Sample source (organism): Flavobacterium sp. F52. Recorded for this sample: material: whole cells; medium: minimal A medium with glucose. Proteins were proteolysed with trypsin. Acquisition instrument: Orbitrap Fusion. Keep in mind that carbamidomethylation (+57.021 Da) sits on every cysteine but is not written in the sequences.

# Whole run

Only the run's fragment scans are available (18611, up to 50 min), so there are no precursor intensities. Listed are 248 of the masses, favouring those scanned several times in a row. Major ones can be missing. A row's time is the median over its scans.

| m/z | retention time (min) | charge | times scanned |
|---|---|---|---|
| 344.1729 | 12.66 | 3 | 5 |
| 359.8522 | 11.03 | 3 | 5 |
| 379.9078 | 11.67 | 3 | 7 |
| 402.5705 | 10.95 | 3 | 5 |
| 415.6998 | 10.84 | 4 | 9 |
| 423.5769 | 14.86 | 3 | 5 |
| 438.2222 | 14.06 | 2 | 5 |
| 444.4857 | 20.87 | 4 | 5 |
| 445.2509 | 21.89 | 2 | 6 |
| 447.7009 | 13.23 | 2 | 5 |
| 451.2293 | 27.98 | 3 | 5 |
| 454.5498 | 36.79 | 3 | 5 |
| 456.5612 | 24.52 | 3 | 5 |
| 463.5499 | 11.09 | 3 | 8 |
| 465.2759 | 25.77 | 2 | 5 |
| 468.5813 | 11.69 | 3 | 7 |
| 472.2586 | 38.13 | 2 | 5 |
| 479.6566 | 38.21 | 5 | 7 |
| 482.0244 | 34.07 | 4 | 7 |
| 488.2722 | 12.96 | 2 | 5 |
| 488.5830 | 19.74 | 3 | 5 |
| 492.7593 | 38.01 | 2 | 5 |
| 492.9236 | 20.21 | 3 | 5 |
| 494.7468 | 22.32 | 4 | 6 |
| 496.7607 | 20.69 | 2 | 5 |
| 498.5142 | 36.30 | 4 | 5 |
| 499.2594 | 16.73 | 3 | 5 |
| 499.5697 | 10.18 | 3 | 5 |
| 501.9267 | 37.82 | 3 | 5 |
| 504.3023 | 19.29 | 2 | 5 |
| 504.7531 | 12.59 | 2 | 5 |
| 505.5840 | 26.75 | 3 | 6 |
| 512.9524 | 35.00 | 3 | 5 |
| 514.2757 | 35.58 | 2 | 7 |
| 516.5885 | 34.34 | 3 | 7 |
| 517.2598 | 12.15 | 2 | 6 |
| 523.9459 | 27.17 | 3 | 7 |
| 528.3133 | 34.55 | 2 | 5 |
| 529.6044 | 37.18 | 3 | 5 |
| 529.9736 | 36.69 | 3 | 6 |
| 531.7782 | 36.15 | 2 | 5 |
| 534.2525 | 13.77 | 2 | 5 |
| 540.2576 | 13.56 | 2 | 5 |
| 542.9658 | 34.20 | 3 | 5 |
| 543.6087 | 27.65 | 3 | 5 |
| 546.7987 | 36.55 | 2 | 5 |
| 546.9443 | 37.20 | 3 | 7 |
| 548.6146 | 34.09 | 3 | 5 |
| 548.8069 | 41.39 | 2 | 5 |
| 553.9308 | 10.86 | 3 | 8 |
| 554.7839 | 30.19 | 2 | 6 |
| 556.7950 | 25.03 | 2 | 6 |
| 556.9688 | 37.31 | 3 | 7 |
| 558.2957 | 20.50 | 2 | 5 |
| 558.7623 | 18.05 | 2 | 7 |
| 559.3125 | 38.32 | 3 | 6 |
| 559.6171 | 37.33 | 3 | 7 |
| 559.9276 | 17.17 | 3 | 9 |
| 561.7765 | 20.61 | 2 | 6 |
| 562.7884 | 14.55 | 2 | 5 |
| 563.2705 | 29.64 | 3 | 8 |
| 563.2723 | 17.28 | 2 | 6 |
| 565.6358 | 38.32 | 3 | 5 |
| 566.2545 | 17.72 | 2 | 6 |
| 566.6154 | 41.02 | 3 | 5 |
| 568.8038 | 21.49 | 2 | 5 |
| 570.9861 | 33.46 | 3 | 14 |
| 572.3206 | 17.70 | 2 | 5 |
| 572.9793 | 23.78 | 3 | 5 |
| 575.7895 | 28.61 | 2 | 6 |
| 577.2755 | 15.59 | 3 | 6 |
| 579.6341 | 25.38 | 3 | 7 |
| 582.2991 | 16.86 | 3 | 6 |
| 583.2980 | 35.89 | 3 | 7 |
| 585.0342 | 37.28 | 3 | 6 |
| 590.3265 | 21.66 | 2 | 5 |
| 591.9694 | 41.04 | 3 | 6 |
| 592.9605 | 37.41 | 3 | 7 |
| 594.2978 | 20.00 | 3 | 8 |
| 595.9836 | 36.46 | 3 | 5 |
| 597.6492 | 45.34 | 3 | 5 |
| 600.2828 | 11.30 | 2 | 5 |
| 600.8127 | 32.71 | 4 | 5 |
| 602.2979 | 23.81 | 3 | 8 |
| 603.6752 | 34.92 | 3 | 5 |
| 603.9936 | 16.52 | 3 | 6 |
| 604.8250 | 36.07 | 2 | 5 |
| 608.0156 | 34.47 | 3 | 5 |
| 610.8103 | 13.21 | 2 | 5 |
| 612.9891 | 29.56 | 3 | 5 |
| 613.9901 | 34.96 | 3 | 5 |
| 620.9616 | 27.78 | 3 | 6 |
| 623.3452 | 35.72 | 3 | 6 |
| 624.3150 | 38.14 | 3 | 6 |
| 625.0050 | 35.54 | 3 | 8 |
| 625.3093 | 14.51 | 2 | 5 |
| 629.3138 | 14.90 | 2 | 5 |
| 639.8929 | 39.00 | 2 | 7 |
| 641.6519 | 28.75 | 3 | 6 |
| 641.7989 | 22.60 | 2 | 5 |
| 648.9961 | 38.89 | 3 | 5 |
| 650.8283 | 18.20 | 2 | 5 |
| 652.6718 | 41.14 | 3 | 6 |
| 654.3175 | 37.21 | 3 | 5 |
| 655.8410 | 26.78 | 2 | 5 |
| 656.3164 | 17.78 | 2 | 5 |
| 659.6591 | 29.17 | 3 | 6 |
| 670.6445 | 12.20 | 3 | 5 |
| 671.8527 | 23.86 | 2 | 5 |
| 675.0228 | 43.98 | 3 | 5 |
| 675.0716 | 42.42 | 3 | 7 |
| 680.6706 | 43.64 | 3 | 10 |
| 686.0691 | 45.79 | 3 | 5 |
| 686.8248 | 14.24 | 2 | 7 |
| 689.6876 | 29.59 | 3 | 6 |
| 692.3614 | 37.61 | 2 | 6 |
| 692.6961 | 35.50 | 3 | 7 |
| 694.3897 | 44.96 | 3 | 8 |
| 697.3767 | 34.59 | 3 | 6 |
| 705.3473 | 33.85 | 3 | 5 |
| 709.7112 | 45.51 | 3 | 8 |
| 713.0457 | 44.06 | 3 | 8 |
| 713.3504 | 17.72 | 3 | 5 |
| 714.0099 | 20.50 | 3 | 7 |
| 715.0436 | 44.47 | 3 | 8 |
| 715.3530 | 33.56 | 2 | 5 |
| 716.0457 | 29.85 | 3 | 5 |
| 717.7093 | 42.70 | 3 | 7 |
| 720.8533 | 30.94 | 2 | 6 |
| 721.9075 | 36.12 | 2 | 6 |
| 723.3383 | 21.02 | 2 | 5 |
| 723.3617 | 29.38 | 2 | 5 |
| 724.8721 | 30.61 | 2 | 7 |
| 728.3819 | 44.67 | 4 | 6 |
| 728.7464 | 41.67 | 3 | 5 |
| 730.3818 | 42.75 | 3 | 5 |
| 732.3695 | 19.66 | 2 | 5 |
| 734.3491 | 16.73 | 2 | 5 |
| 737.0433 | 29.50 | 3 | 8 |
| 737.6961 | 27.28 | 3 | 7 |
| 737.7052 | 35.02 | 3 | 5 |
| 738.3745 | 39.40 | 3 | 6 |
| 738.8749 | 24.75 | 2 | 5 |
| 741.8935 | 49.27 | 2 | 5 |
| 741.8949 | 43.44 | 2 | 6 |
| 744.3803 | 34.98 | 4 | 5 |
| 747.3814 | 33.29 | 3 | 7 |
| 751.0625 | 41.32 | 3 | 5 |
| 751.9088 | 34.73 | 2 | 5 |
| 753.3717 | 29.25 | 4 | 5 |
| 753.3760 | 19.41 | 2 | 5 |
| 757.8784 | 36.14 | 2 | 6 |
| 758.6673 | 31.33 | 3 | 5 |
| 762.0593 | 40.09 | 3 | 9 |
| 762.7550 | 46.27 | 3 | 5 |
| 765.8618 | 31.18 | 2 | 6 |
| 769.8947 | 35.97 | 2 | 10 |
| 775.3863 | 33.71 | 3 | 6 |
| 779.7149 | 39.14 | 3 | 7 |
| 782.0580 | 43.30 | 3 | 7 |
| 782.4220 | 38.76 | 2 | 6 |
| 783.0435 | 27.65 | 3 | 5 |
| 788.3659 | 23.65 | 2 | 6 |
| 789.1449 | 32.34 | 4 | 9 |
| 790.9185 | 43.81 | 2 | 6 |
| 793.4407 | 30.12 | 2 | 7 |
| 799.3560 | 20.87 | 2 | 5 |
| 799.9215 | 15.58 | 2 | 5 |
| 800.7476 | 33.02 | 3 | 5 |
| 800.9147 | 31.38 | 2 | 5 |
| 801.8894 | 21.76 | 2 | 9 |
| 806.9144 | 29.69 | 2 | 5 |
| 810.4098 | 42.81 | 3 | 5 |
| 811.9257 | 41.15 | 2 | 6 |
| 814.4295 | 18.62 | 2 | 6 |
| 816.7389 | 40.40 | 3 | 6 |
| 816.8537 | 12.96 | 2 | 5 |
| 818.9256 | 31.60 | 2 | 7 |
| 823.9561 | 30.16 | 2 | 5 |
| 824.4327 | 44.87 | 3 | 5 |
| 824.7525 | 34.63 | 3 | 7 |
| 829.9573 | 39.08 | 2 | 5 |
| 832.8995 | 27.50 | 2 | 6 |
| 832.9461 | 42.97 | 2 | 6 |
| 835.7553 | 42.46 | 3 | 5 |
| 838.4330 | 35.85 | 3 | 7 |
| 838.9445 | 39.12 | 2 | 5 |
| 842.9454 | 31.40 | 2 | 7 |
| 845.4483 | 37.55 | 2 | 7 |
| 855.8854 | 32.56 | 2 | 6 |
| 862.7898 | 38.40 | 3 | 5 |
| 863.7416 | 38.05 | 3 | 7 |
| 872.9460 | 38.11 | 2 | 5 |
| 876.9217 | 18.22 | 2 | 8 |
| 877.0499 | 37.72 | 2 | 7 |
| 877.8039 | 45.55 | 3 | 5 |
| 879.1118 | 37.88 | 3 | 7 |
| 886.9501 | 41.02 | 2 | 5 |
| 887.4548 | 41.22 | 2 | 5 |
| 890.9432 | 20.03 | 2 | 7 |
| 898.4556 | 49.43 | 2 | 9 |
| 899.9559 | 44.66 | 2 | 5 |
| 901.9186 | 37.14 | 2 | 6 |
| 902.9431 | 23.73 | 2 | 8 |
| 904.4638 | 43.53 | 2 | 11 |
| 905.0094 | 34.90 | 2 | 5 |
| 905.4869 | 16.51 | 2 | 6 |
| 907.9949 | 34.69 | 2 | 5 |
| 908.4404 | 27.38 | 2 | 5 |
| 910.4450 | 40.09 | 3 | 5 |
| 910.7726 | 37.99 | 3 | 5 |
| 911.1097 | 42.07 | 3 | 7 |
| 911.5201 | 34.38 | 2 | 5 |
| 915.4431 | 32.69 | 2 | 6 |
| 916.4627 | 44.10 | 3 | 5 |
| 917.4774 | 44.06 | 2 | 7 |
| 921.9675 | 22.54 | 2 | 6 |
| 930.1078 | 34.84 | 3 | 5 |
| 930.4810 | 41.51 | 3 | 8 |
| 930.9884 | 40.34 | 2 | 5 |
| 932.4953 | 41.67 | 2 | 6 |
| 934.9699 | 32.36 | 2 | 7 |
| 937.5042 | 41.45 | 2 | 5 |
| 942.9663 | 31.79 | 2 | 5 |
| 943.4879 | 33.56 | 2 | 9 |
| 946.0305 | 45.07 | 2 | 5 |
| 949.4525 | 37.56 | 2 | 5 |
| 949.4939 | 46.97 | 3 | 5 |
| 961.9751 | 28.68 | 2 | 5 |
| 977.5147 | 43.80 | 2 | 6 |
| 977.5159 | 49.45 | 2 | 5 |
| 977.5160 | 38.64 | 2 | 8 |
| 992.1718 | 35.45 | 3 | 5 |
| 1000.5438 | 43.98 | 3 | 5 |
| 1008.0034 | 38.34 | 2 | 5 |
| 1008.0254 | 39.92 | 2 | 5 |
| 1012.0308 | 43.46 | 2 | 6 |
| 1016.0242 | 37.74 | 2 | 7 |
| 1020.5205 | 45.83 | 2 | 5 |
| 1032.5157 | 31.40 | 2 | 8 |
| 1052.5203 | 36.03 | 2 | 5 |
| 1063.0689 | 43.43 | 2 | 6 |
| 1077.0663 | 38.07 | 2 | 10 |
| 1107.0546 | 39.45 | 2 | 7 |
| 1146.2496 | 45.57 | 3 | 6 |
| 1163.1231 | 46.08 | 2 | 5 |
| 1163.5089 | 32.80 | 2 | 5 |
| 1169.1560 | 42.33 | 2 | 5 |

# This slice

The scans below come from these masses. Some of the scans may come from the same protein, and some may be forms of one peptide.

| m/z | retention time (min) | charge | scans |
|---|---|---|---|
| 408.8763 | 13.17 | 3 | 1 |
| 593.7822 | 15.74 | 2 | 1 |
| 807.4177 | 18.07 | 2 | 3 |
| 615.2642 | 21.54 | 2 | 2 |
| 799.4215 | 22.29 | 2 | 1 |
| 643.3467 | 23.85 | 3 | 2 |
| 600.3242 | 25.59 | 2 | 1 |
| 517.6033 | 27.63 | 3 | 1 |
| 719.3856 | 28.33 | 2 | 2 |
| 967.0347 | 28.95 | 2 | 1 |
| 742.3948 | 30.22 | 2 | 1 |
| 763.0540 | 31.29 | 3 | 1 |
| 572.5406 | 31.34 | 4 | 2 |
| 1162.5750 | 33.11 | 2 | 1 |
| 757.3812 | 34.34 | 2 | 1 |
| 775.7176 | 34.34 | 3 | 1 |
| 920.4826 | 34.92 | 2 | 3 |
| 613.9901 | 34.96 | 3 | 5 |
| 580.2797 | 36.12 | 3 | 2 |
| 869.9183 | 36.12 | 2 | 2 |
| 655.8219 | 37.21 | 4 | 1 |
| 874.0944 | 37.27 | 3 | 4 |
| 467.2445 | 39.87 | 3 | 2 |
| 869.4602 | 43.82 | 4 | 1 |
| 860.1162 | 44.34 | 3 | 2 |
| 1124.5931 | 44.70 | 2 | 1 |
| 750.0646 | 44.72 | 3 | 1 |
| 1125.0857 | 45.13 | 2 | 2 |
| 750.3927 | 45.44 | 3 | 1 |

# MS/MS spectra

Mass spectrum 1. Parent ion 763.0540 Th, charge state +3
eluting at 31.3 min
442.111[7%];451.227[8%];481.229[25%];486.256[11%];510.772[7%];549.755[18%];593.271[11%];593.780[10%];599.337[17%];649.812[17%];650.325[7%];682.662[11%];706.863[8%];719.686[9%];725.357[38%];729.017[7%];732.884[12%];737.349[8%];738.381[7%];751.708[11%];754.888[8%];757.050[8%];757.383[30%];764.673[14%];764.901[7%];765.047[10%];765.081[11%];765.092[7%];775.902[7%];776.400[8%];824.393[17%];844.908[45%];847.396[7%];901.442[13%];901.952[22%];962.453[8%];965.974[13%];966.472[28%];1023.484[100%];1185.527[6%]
First choice: LKDELYNIISHHSGQTFER (99%)
Assignments:
mz,ion
451.23,y3 +FER
737.35,y6 +GQT
824.39,y7 +S
481.23,y8++ +H
549.76,y9++ +H
1185.53,y10 +S
593.27,y10++
649.81,y11++ +I
844.91,y14++ +YNI
901.44,y15++ +L
965.97,y16++ +E
1023.48,y17++ +D
682.66,y17+++
725.36,y18+++ +K
486.26,b4
599.34,b5 +L
775.90,b13++
757.05,precursor-H2O+++
757.38,precursor-NH3+++
776.40,b13++ iso1
966.47,y16++ iso1

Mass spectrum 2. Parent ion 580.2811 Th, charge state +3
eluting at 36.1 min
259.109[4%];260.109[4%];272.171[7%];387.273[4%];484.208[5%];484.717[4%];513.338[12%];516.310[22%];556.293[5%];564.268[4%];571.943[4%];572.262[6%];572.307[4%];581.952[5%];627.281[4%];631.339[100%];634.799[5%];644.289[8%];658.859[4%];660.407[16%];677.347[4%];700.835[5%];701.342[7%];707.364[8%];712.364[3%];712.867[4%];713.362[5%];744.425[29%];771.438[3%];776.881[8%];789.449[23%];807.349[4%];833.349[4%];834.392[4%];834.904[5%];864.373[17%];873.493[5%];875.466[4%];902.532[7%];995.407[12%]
First choice: ADEAKEYGMIDEVLR (99%)
Assignments:
mz,ion
387.27,y3 +VLR
516.31,y4 +E
631.34,y5 +D
744.43,y6 +I
875.47,y7 +M
712.36,y12++
776.88,y13++ +E
834.39,y14++ +D
644.29,b6
807.35,b7 +Y
864.37,b8 +G
995.41,b9 +M
712.87,y12++ iso1

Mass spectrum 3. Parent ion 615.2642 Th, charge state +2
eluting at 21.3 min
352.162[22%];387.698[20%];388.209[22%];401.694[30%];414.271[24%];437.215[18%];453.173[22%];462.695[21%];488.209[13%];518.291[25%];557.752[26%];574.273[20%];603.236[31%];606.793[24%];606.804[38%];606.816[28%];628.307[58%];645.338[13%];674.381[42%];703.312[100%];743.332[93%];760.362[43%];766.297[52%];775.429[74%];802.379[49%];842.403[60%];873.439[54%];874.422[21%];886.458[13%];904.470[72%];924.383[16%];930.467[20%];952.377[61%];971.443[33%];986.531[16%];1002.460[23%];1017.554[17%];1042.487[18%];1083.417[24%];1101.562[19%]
First choice: DSERDYWMK (99%)
Assignments:
mz,ion
557.75,y8++
488.21,b4
603.24,b5 +D
766.30,b6 +Y
952.38,b7 +W
1083.42,b8 +M
924.38,a7
Probable second peptide in the scan: KDIIDACPGIK [z=2] - y4 414.27, y6 645.34, y7 760.36, y9 986.53, y10 1101.56

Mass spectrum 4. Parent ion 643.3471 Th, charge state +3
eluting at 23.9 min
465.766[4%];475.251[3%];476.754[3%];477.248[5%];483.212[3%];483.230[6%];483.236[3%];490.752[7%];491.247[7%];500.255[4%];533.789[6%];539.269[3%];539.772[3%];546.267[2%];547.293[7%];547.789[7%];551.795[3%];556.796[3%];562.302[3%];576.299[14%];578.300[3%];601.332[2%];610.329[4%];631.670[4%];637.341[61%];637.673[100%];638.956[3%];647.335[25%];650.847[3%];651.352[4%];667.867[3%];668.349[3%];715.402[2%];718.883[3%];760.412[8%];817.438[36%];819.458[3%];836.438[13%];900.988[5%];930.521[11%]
First choice: QKENKPCILGLATGSSPK (99%)
Assignments:
mz,ion
475.25,y5
576.30,y6 +T
647.34,y7 +A
760.41,y8 +L
817.44,y9 +G
930.52,y10 +L
465.77,y10++
650.85,y13++ +PCI
836.44,y16++ +ENK
483.21,b4-NH3
610.33,b5-H2O
490.75,b8-H2O++
491.25,b8-NH3++
547.29,b9-H2O++
547.79,b9-NH3++
667.87,b12-H2O++
668.35,b12-NH3++
718.88,b13-NH3++
637.34,precursor-H2O+++
637.67,precursor-NH3+++
651.35,y13++ iso1

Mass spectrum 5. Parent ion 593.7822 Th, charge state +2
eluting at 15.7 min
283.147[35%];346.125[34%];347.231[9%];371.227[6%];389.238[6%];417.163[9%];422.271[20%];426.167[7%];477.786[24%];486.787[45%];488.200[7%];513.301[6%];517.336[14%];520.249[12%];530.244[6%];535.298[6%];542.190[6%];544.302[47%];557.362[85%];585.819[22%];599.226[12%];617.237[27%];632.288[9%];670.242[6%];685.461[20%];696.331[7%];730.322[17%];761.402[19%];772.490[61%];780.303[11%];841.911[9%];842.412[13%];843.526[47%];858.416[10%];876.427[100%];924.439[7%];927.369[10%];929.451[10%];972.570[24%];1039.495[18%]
First choice: FYDEDKEIK (99%)
Assignments:
mz,ion
389.24,y3 +EIK
517.34,y4 +K
761.40,y6 +ED
876.43,y7 +D
1039.50,y8 +Y
520.25,y8++
426.17,b3 +FYD
670.24,b5 +ED
927.37,b7 +KE
371.23,y3-H2O
858.42,y7-H2O
283.15,a2
488.20,int(DEDK)

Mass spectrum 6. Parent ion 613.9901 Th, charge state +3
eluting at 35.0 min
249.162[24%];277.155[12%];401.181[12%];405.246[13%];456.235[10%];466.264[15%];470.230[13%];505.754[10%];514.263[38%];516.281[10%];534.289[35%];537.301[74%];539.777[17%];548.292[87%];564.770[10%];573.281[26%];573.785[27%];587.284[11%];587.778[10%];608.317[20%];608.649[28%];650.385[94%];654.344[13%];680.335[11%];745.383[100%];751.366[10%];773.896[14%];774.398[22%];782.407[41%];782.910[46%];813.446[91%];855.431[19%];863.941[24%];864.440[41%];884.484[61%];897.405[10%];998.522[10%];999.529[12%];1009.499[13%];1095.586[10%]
First choice: LYKEPNPNAYLATFAK (99%)
Assignments:
mz,ion
466.26,y4
537.30,y5 +A
650.39,y6 +L
813.45,y7 +Y
884.48,y8 +A
998.52,y9 +N
1095.59,y10 +P
548.29,y10++
782.41,y14++
863.94,y15++ +Y
277.16,b2 +LY
405.25,b3 +K
534.29,b4 +E
745.38,b6 +PN
514.26,b9++ +PNA
539.78,y10-NH3++
773.90,y14-NH3++
855.43,y15-NH3++
516.28,b4-H2O
470.23,b8-NH3++
1009.50,b9-H2O
505.75,b9-NH3++
587.28,b10-NH3++
249.16,a2
608.32,precursor-NH3+++
608.65,precursor-NH3+++ iso1
774.40,y14-NH3++ iso1
782.91,y14++ iso1
864.44,y15++ iso1
999.53,y9 iso1

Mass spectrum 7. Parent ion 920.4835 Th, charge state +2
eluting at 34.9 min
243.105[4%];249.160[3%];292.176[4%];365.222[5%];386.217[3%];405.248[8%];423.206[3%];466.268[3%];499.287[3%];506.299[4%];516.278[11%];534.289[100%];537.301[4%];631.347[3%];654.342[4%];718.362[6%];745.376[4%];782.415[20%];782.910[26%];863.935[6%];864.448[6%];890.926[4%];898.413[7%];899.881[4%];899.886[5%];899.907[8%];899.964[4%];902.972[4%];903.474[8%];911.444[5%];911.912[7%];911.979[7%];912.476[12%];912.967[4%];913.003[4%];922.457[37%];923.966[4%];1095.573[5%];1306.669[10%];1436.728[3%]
The same neutral mass as scan 6, at another charge and at about the same time. The peaks in common include that scan's b3, b4, b6, y4, y5, y10, y14++ and y15++.
First choice: LYKEPNPNAYLATFAK (99%)
Assignments:
mz,ion
365.22,y3 +FAK
466.27,y4 +T
537.30,y5 +A
1095.57,y10
1306.67,y12 +PN
718.36,y13++ +E
782.42,y14++ +K
863.94,y15++ +Y
405.25,b3 +LYK
534.29,b4 +E
631.35,b5 +P
745.38,b6 +N
516.28,b4-H2O
249.16,a2
506.30,a4
911.98,precursor-NH3++
782.91,y14++ iso1
912.48,precursor-NH3++ iso1

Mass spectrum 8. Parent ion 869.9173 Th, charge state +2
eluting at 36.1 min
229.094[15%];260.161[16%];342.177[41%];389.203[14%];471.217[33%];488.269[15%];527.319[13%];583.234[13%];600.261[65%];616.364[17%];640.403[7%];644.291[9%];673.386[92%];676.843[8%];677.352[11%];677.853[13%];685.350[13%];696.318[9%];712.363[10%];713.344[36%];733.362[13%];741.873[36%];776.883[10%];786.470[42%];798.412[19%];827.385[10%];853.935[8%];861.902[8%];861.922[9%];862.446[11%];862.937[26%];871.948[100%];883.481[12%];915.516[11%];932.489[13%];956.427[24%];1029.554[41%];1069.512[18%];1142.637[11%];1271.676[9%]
The same neutral mass as scan 2, at another charge and at about the same time. Recurring here: that scan's b6, y12++ and y13++.
First choice: ADEAKEYGMIDEVLR (90%)
Assignments:
mz,ion
932.49,y8
676.84,y11++ +KEY
712.36,y12++ +A
776.88,y13++ +E
644.29,b6

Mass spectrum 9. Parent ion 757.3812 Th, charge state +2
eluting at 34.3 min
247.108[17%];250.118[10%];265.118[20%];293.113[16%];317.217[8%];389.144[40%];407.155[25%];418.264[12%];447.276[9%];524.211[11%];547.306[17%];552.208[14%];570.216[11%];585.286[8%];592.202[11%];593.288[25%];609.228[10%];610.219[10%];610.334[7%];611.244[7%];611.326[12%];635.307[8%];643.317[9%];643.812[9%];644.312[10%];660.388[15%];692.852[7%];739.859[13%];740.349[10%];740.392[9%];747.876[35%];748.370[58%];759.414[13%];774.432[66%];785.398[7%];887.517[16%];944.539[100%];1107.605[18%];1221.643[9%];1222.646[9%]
First choice: EYNYGLNLETVAK (99%)
Assignments:
mz,ion
317.22,y3 +VAK
418.26,y4 +T
547.31,y5 +E
660.39,y6 +L
774.43,y7 +N
887.52,y8 +L
944.54,y9 +G
1107.61,y10 +Y
1221.64,y11 +N
611.33,y11++
692.85,y12++ +Y
293.11,b2 +EY
407.16,b3 +N
570.22,b4 +Y
389.14,b3-H2O
552.21,b4-H2O
609.23,b5-H2O
610.22,b5-NH3
265.12,a2
748.37,precursor-H2O++
1222.65,y11 iso1

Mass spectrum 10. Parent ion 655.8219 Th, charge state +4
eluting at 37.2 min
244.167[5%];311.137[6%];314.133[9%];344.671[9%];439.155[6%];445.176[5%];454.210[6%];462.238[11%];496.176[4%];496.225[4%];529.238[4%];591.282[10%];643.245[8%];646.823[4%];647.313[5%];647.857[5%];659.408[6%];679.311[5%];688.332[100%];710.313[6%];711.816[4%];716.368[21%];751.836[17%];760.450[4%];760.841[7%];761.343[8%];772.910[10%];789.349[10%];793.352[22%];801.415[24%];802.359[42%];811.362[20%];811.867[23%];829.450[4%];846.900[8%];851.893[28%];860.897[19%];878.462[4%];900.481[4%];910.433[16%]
First choice: DDAHGFGALEHPTATTVVLPESMPK (99%)
Assignments:
mz,ion
244.17,y2 +PK
462.24,y4 +SM
591.28,y5 +E
688.33,y6 +P
344.67,y6++
801.42,y7 +L
900.48,y8 +V
439.16,b4
496.18,b5 +G
643.25,b6 +F
710.31,b14++
760.84,b15++ +T
811.36,b16++ +T
860.90,b17++ +V
910.43,b18++ +V
751.84,b15-H2O++
802.36,b16-H2O++
851.89,b17-H2O++
314.13,int(PES)
445.18,int(PESM)
761.34,b15++ iso1
811.87,b16++ iso1

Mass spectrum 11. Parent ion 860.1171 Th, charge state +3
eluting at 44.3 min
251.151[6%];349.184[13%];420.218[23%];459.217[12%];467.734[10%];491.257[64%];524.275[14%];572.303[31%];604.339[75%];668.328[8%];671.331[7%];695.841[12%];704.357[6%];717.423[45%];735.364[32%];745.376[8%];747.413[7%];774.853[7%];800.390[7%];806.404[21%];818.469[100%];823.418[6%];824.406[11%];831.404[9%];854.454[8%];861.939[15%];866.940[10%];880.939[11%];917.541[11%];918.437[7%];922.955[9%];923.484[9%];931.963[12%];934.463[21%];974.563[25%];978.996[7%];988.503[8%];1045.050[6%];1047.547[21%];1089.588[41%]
First choice: SNKEIYAQLIDDVN(deam)GVTLLAASSR (35%); or SNKEIYAQIIDDVN(deam)GVTILAASSR (30%); or SNKEIYAQLIDDVN(deam)GVTILAASSR (30%)
I/L variants: identical fragment masses.
Assignments, taking the likeliest candidate:
mz,ion
349.18,y3 +SSR
420.22,y4 +A
491.26,y5 +A
604.34,y6 +L
717.42,y7 +L
818.47,y8 +T
917.54,y9 +V
974.56,y10 +G
1089.59,y11 +N(deam)
459.22,b4
572.30,b5 +I
735.36,b6 +Y
806.40,b7 +A
934.46,b8 +Q
467.73,b8++
1047.55,b9 +L
524.28,b9++
695.84,b12++ +IDD
745.38,b13++ +V
831.40,b15++ +N(deam)G
880.94,b16++ +V
922.96,b17-NH3++
979.00,b18-H2O++

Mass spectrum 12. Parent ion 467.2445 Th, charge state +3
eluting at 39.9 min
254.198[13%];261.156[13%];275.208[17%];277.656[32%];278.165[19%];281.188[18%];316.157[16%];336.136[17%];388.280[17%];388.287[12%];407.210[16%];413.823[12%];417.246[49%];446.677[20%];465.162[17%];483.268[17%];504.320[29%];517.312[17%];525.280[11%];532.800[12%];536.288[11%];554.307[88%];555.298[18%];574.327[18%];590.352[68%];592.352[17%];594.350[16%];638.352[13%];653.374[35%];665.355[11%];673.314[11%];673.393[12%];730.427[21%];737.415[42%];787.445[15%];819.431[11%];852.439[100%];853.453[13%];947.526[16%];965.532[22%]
First choice: FGMVIDFSDLKK (99%)
Assignments:
mz,ion
275.21,y2 +KK
388.29,y3 +L
590.35,y5 +SD
737.42,y6 +F
852.44,y7 +D
965.53,y8 +I
483.27,y8++
532.80,y9++ +V
336.14,b3 +FGM
947.53,y8-H2O
465.16,int(DFSD)

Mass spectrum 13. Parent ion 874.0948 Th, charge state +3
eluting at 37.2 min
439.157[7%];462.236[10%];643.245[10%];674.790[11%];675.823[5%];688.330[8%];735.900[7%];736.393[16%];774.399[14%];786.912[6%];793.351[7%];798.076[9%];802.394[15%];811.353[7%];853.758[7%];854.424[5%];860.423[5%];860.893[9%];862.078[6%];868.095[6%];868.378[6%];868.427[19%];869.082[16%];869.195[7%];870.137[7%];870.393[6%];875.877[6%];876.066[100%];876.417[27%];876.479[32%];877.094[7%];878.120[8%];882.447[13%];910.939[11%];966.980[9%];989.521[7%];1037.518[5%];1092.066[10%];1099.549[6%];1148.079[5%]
Same neutral mass as scan 10, at another charge and at about the same time. Recurring here: scan 10's b4, b6, b16++, b17++, y4 and y6.
First choice: DDAHGFGALEHPTATTVVLPESMPK (90%)
Assignments:
mz,ion
462.24,y4
688.33,y6 +PE
735.90,y14++
989.52,y19++
439.16,b4
643.25,b6 +GF
674.79,b13++
811.35,b16++ +ATT
860.89,b17++ +V
966.98,b19++ +VL
860.42,y16-NH3++
868.10,precursor-H2O+++
868.43,precursor-NH3+++

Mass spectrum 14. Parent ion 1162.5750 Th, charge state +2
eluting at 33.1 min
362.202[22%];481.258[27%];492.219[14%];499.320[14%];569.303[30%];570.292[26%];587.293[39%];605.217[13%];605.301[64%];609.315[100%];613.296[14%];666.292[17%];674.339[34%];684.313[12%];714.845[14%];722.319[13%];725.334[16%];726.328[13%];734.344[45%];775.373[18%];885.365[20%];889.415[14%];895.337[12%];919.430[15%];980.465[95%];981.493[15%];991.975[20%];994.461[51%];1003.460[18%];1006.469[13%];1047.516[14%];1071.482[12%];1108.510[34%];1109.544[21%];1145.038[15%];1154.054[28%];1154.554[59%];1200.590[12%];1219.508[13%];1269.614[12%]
First choice: VMIHQPSGGAQGVATDMEINLR (60%); or something unlisted (40%)
Assignments:
mz,ion
1047.52,y20++
481.26,b4
609.32,b5 +Q
775.37,b16++
1200.59,y11-H2O
1154.05,precursor-NH3++
1154.55,precursor-NH3++ iso1

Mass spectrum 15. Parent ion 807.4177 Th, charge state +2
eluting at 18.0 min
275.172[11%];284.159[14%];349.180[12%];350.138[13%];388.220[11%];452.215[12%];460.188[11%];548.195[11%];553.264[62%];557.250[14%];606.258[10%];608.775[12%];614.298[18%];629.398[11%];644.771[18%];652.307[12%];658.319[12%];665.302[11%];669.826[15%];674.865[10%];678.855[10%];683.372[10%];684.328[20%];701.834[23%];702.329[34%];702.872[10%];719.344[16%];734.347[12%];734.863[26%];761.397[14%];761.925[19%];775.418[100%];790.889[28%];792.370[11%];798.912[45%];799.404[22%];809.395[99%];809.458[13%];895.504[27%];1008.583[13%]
First choice: M(ox)TTQQLHEQILQK (99%)
Assignments:
mz,ion
275.17,y2 +QK
629.40,y5 +QIL
895.50,y7 +HE
1008.58,y8 +L
683.37,y11++ +TQQ
350.14,b3 +M(ox)TT
606.26,b5 +QQ
719.34,b6 +L
557.25,b9++ +HEQ
674.87,y11-NH3++
460.19,b4-H2O
775.42,precursor-CH4SO++
798.91,precursor-NH3++

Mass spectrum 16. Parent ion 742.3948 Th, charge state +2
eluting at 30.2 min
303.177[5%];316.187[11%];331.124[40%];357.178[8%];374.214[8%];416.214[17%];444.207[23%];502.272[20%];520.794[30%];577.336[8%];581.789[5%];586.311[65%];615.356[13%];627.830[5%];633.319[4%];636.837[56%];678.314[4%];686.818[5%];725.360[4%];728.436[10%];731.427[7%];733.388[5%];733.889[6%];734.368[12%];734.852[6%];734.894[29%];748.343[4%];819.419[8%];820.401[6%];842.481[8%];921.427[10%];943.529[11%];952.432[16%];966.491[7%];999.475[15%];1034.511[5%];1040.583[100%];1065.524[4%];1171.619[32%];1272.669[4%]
First choice: SENLPTNLIQAQR (99%)
Assignments:
mz,ion
303.18,y2 +QR
374.21,y3 +A
502.27,y4 +Q
615.36,y5 +I
728.44,y6 +L
842.48,y7 +N
943.53,y8 +T
1040.58,y9 +P
520.79,y9++
577.34,y10++ +L
331.12,b3 +SEN
444.21,b4 +L
416.21,a4
733.39,precursor-H2O++
357.18,int(ENL)
733.89,precursor-H2O++ iso1

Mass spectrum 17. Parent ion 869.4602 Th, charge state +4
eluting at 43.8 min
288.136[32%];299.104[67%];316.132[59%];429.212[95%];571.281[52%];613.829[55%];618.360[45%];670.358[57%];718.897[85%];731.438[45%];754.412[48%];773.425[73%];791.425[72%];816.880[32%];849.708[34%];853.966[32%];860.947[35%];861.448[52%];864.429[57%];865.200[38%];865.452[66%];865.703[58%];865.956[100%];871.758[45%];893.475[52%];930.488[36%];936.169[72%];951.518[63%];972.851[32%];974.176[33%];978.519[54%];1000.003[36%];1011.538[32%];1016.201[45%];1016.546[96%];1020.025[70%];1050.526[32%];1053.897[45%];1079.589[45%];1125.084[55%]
First choice: WELLQQM(ox)NVGTRPINLEPIFQGYIDSLKR (90%)
Assignments:
mz,ion
618.36,y5
731.44,y6 +I
951.52,y8 +GY
1079.59,y9 +Q
613.83,y10++ +F
718.90,y12++ +PI
978.52,y25+++
1016.20,y26+++ +L
1053.90,y27+++ +L
316.13,b2 +WE
429.21,b3 +L
670.36,b5 +LQ
1020.03,b17++
1125.08,b19++ +PI
288.14,a2
865.20,precursor-NH3++++
865.45,precursor-NH3++++ iso1
865.70,precursor-NH3++++ iso2
865.96,precursor-NH3++++ iso3

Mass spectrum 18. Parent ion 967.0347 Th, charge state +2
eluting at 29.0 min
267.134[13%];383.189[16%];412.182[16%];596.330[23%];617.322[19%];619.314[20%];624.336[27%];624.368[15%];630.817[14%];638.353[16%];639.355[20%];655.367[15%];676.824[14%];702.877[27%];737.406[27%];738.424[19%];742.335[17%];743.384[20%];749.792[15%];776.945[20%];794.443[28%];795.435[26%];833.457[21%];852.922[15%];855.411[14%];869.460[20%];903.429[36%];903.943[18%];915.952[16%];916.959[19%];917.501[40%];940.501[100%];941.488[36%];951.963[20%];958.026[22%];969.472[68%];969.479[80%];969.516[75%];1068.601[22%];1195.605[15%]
First choice: VPANEIIGAKPGEVFVHR (90%)
Assignments:
mz,ion
940.50,y8
1068.60,y9 +K
655.37,y12++ +IGA
833.46,y15++ +NEI
917.50,y17++ +PA
624.34,b6
737.41,b7 +I
794.44,b8 +G
958.03,precursor-H2O++
412.18,int(PANE)
638.35,int(PANEII)

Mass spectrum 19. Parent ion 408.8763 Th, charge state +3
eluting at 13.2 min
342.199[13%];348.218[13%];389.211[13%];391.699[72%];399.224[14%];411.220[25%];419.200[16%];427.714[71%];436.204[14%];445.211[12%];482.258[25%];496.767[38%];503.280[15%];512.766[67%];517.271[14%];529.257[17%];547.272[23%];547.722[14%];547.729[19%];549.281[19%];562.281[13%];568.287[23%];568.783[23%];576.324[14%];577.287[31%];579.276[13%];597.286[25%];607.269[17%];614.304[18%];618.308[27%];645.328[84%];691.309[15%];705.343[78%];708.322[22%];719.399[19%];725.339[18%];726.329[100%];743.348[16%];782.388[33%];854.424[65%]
First choice: AEGLKEDAYTK (99%)
Assignments:
mz,ion
411.22,y3 +YTK
482.26,y4 +A
597.29,y5 +D
726.33,y6 +E
854.42,y7 +K
427.71,y7++
512.77,y9++ +GL
577.29,y10++ +E
743.35,b7
579.28,y5-H2O
708.32,y6-H2O
419.20,y7-NH3++
568.29,y10-H2O++
568.78,y10-NH3++
725.34,b7-H2O

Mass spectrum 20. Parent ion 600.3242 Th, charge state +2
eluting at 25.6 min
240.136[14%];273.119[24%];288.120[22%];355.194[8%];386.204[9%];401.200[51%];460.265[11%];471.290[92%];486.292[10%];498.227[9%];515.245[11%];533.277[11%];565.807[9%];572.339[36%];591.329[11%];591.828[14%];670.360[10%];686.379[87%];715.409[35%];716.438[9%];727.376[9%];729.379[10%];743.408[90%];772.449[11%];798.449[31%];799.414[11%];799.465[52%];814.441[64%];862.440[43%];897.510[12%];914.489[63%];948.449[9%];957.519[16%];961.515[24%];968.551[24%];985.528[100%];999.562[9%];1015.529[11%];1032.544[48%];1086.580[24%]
First choice: SNAIAPGPFPTK (90%)
Assignments:
mz,ion
743.41,y7
814.44,y8 +A
273.12,b3 +SNA
386.20,b4 +I
591.33,precursor-H2O++
591.83,precursor-H2O++ iso1

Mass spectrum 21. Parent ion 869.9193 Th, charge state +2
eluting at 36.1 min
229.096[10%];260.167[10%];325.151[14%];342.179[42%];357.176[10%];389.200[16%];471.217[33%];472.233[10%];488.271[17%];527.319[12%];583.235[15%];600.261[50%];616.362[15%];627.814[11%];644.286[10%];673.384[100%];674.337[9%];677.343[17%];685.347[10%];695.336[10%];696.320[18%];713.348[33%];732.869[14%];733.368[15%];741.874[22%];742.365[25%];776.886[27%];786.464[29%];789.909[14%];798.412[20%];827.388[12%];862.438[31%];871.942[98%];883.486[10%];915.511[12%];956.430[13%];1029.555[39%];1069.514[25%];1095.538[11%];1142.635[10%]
First choice: ADEAKEYGMIDEVLR (60%); or something unlisted (40%)
Assignments:
mz,ion
1095.54,y9
776.89,y13++
644.29,b6

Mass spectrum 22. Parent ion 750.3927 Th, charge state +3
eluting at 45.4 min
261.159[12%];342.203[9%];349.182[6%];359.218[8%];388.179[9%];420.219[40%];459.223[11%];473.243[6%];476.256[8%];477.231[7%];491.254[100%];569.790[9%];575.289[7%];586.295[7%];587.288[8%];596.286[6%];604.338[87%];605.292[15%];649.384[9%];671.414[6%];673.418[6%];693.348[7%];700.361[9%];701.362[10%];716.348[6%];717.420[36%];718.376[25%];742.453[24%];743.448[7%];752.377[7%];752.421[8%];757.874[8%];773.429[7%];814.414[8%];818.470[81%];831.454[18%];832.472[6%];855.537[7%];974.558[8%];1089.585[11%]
First choice: EIYAQLIDDVN(deam)GVTLLAASSR (90%)
Assignments:
mz,ion
349.18,y3 +SSR
420.22,y4 +A
491.25,y5 +A
604.34,y6 +L
717.42,y7 +L
359.22,y7++
818.47,y8 +T
974.56,y10 +GV
1089.59,y11 +N(deam)
477.23,b4
605.29,b5 +Q
718.38,b6 +L
831.45,b7 +I
473.24,y5-H2O
388.18,b3-H2O
459.22,b4-H2O
587.29,b5-H2O
700.36,b6-H2O
342.20,int(LID)

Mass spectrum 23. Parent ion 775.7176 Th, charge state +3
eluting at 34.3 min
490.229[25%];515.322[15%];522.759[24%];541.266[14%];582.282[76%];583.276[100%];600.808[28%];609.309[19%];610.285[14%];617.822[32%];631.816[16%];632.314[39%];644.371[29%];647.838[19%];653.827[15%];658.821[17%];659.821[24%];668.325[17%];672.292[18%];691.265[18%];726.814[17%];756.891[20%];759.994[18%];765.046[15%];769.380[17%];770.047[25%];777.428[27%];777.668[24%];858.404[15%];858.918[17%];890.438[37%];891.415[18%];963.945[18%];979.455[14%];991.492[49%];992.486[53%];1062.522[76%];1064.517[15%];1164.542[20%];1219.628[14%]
First choice: VMIHQPSGGAQGVATDMEINLR at M+1 (45%); or VMIHQPSGGAQ(deam)GVATDMEINLR (25%); or something unlisted (30%)
A deamidated peptide is hard to tell from a heavier isotope of the unmodified one.
Assignments, taking the likeliest candidate:
mz,ion
515.32,y4
644.37,y5 +E
890.44,y7 +DM
991.49,y8 +T
1062.52,y9 +A
609.31,b5
582.28,b12++
631.82,b13++ +V
522.76,y9-H2O++
600.81,y11-H2O++
658.82,b14-NH3++
769.38,precursor-H2O+++
632.31,b13++ iso1
992.49,y8 iso1

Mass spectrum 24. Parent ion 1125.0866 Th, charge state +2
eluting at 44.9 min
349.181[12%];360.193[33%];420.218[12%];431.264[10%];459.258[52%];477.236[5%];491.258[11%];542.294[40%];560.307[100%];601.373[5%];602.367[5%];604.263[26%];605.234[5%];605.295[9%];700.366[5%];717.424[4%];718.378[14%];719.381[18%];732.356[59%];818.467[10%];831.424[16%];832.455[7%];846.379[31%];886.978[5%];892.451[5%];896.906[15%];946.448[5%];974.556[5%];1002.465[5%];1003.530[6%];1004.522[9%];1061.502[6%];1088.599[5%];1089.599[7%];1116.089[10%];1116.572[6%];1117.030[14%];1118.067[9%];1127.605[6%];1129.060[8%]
First choice: EIYAQLIDDVN(deam)GVTLLAASSR (30%); or EIYAQIIDDVN(deam)GVTILAASSR (30%); or EIYAQLIDDVN(deam)GVTILAASSR (30%); or EIYAQLIDDVNGVTLLAASSR at M+1 (5%)
Assignments, taking the likeliest candidate:
mz,ion
349.18,y3 +SSR
420.22,y4 +A
491.26,y5 +A
717.42,y7 +LL
818.47,y8 +T
974.56,y10 +GV
1089.60,y11 +N(deam)
886.98,y17++
477.24,b4
605.30,b5 +Q
718.38,b6 +L
1061.50,b9 +IDD
700.37,b6-H2O
1116.09,precursor-H2O++
1116.57,precursor-NH3++

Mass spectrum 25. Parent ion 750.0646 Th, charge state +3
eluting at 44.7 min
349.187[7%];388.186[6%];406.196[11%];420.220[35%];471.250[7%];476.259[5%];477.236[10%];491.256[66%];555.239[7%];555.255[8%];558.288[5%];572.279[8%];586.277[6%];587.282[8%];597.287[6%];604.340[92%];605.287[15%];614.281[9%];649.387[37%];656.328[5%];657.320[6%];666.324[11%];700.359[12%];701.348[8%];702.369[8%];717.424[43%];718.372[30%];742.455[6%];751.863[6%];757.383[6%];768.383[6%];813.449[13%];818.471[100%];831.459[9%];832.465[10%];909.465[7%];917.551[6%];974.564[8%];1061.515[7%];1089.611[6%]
First choice: EIYAQLIDDVNGVTILAASSR (50%); or EIYAQLIDDVNGVTLLAASSR (25%); or EIYAQIIDDVNGVTILAASSR (25%)
I/L variants: identical fragment masses.
Assignments, taking the likeliest candidate:
mz,ion
349.19,y3 +SSR
420.22,y4 +A
491.26,y5 +A
604.34,y6 +L
717.42,y7 +I
818.47,y8 +T
917.55,y9 +V
974.56,y10 +G
406.20,b3 +EIY
477.24,b4 +A
605.29,b5 +Q
718.37,b6 +L
831.46,b7 +I
1061.52,b9 +DD
388.19,b3-H2O
587.28,b5-H2O
700.36,b6-H2O
701.35,b6-NH3
813.45,b7-H2O
832.47,b7 iso1

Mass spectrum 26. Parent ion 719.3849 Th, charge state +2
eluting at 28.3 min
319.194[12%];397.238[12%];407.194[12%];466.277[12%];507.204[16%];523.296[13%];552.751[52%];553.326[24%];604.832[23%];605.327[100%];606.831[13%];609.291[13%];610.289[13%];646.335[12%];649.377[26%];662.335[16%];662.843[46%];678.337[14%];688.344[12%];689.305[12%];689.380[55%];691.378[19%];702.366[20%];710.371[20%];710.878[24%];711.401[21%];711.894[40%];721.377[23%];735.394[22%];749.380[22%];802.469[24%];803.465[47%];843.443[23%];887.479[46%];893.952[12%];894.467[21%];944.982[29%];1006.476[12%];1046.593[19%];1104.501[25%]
First choice: LDYDKIQEIATK at M+1 (85%); or something unlisted (15%)
Assignments:
mz,ion
319.19,y3 +ATK
689.38,y6 +QEI
802.47,y7 +I
523.30,y9++ +DK
604.83,y10++ +Y
662.34,y11++ +D
507.20,b4
710.37,precursor-NH3++
662.84,y11++ iso1
710.88,precursor-NH3++ iso1

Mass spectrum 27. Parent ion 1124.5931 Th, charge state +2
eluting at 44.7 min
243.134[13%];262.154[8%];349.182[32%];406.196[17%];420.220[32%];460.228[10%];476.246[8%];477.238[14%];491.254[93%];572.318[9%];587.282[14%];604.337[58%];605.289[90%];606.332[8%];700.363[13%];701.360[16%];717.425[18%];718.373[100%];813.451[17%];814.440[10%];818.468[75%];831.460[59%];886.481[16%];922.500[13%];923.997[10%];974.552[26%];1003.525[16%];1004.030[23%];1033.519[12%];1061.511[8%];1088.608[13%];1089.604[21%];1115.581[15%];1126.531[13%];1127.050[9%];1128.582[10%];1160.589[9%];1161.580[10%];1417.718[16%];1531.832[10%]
First choice: EIYAQLIDDVNGVTILAASSR (50%); or EIYAQLIDDVNGVTLLAASSR (25%); or EIYAQIIDDVNGVTILAASSR (25%)
I/L variants: identical fragment masses.
Assignments, taking the likeliest candidate:
mz,ion
262.15,y2 +SR
349.18,y3 +S
420.22,y4 +A
491.25,y5 +A
604.34,y6 +L
717.43,y7 +I
818.47,y8 +T
974.55,y10 +GV
1088.61,y11 +N
1417.72,y14 +DDV
886.48,y17++ +QLI
1003.53,y19++ +YA
243.13,b2 +EI
406.20,b3 +Y
477.24,b4 +A
605.29,b5 +Q
718.37,b6 +L
831.46,b7 +I
1061.51,b9 +DD
1160.59,b10 +V
587.28,b5-H2O
700.36,b6-H2O
701.36,b6-NH3
813.45,b7-H2O
814.44,b7-NH3
1033.52,a9
1115.58,precursor-H2O++
476.25,int(IYAQ)
1004.03,y19++ iso1

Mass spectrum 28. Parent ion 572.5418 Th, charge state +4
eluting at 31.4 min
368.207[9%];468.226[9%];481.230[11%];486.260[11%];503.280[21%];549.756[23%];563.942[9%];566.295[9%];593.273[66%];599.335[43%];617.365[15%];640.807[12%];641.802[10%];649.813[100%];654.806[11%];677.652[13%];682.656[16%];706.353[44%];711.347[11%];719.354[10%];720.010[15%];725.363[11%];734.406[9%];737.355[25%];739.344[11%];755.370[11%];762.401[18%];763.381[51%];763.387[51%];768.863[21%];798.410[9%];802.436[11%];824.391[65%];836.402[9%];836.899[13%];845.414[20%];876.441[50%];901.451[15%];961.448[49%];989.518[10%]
Same neutral mass as scan 1, in a different charge state and at about the same time. The peaks in common include scan 1's y7, y8++, y9++, y10++, y11++, y15++, y17+++ and y18+++.
First choice: LKDELYNIISHHSGQTFER (99%)
Assignments:
mz,ion
737.36,y6
824.39,y7 +S
961.45,y8 +H
481.23,y8++
549.76,y9++ +H
593.27,y10++ +S
649.81,y11++ +I
706.35,y12++ +I
763.38,y13++ +N
901.45,y15++ +LY
682.66,y17+++ +DE
725.36,y18+++ +K
486.26,b4
599.34,b5 +L
762.40,b6 +Y
876.44,b7 +N
989.52,b8 +I
719.35,y6-H2O
640.81,y11-H2O++
836.40,y14-NH3++
734.41,a6
836.90,y14-NH3++ iso1

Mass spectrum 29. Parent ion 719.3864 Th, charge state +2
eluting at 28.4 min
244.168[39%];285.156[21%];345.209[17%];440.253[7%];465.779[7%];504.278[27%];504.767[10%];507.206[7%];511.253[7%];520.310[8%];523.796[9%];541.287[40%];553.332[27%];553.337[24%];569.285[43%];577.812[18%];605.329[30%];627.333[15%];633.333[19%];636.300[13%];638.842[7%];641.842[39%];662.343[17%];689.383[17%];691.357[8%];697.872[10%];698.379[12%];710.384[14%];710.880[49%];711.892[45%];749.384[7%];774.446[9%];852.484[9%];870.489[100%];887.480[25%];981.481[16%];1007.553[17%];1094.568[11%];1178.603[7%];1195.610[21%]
First choice: YLPFDLTNAQKK (30%); or LDYDKIQEIATK at M+1 (5%); or something unlisted (65%)
The evidence is split between these peptides.
Assignments, taking the likeliest candidate:
mz,ion
689.38,y6
636.30,b5
749.38,b6 +L
710.38,precursor-H2O++
710.88,precursor-NH3++
Probable second peptide in the scan: GVQFHPESVLTPK [z=2] - y2 244.17, b3 285.16, b5 569.29, y8 870.49, b9 981.48, y9 1007.55, b10 1094.57, b11 1195.61

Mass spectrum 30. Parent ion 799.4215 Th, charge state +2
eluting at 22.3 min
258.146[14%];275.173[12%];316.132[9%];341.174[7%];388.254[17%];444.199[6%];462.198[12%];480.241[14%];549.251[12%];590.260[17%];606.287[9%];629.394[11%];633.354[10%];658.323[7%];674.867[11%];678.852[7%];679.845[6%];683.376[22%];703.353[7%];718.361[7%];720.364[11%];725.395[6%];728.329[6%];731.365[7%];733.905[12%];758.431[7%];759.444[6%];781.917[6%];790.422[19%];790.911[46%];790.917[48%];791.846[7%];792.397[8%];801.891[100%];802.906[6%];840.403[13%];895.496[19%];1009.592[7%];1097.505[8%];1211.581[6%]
Relative to scan 15, this peptide measures about 15.99 Da lighter. The peaks in common include scan 15's y2, y5, y7 and y11++. Shifted by that mass, divided by the ion's charge: scan 15's b5 to 590.26, b6 to 703.35, b9++ to 549.25.
First choice: MTTQQLHEQILQK (99%)
Assignments:
mz,ion
275.17,y2 +QK
388.25,y3 +L
629.39,y5 +QI
758.43,y6 +E
895.50,y7 +H
683.38,y11++
733.91,y12++ +T
462.20,b4
590.26,b5 +Q
703.35,b6 +L
840.40,b7 +H
1097.51,b9 +EQ
549.25,b9++
258.15,y2-NH3
674.87,y11-NH3++
725.40,y12-NH3++
316.13,b3-H2O
444.20,b4-H2O
790.42,precursor-H2O++
790.91,precursor-NH3++

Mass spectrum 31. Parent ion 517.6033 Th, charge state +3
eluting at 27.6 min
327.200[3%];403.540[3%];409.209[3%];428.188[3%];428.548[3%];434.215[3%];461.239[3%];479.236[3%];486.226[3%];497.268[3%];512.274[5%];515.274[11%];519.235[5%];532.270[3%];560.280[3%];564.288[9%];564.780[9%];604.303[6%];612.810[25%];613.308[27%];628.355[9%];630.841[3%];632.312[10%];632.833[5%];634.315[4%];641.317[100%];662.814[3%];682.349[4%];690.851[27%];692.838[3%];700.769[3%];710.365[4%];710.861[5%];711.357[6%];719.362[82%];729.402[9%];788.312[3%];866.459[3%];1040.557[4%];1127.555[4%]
First choice: IGVGPSSSHTLGPWR (99%)
Assignments:
mz,ion
515.27,y4
628.36,y5 +L
729.40,y6 +T
866.46,y7 +H
1127.56,y10 +SSS
612.81,y11++ +P
641.32,y12++ +G
690.85,y13++ +V
719.36,y14++ +G
327.20,b4
632.31,y12-H2O++
613.31,y11++ iso1

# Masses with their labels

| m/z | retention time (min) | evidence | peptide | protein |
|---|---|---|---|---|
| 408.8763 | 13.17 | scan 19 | AEGLKEDAYTK | - |
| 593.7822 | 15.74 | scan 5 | FYDEDKEIK | - |
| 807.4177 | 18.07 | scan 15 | M(ox)TTQQLHEQILQK | pyrF |
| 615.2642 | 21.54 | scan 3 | DSERDYWMK | clpP |
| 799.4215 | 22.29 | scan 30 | MTTQQLHEQILQK | pyrF |
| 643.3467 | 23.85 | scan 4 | QKENKPCILGLATGSSPK | - |
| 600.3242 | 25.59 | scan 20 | SNAIAPGPFPTK | Short-chain dehydrogenase/reductase SDR (A0A444W4F4) |
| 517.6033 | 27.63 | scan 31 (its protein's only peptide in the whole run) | IGVGPSSSHTLGPWR | L-serine dehydratase (A0A246GBX3) (rests on one peptide) |
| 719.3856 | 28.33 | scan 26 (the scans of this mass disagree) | LDYDKIQEIATK at M+1 | glyA |
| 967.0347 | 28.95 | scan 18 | VPANEIIGAKPGEVFVHR | - |
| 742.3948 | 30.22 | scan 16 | SENLPTNLIQAQR | gndA |
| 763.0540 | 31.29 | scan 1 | LKDELYNIISHHSGQTFER | clpP |
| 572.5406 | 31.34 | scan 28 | LKDELYNIISHHSGQTFER | clpP |
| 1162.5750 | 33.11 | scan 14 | VMIHQPSGGAQGVATDMEINLR (uncertain) | clpP, if the peptide is right |
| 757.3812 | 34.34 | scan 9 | EYNYGLNLETVAK | gndA |
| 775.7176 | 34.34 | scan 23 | VMIHQPSGGAQGVATDMEINLR at M+1 (only a guess) | clpP, if the peptide is right |
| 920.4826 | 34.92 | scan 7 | LYKEPNPNAYLATFAK | - |
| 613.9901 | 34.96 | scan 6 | LYKEPNPNAYLATFAK | - |
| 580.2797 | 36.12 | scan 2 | ADEAKEYGMIDEVLR | clpP |
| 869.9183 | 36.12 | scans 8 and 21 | ADEAKEYGMIDEVLR | clpP |
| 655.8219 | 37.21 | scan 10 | DDAHGFGALEHPTATTVVLPESMPK | M61 glycyl aminopeptidase (A0AAC9CYN4) |
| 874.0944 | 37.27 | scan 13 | DDAHGFGALEHPTATTVVLPESMPK | M61 glycyl aminopeptidase (A0AAC9CYN4) |
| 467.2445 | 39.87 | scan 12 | FGMVIDFSDLKK | a variant or close relative of 6-carboxy-5,6,7,8-tetrahydropterin synthase (A0A246GCF7) |
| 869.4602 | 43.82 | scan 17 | WELLQQM(ox)NVGTRPINLEPIFQGYIDSLKR | KRT2 of Homo sapiens (or a close relative), a contaminant |
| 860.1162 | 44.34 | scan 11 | SNKEIYAQLIDDVN(deam)GVTLLAASSR (I or L uncertain) | rplR |
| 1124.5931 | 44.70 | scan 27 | EIYAQLIDDVNGVTILAASSR (I or L uncertain) | rplR |
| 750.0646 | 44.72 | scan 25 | EIYAQLIDDVNGVTILAASSR (I or L uncertain) | rplR |
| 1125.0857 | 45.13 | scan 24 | EIYAQLIDDVN(deam)GVTLLAASSR (I or L uncertain) | rplR |
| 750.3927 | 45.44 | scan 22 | EIYAQLIDDVN(deam)GVTLLAASSR | rplR |

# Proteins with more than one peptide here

- Scans 1, 2, 3, 8 and 28: 3 peptides of ATP-dependent Clp protease proteolytic subunit (clpP, A0AAC9GH32, Flavobacterium anhuiense). These scans cover residues 177-195 and 199-222 of its 224 residues. Scans 14, 21 and 23 may belong here too.
- Scans 9 and 16: 2 peptides of 6-phosphogluconate dehydrogenase, decarboxylating (gndA, A0AAC9GK90, Flavobacterium anhuiense). These scans cover residues 347-359 and 434-446 of its 469 residues.
- Scans 11, 22, 24, 25 and 27: 3 peptides of Large ribosomal subunit protein uL18 (rplR, A0A1G5J855, Flavobacterium anhuiense). These scans cover residues 34-57 of its 116 residues.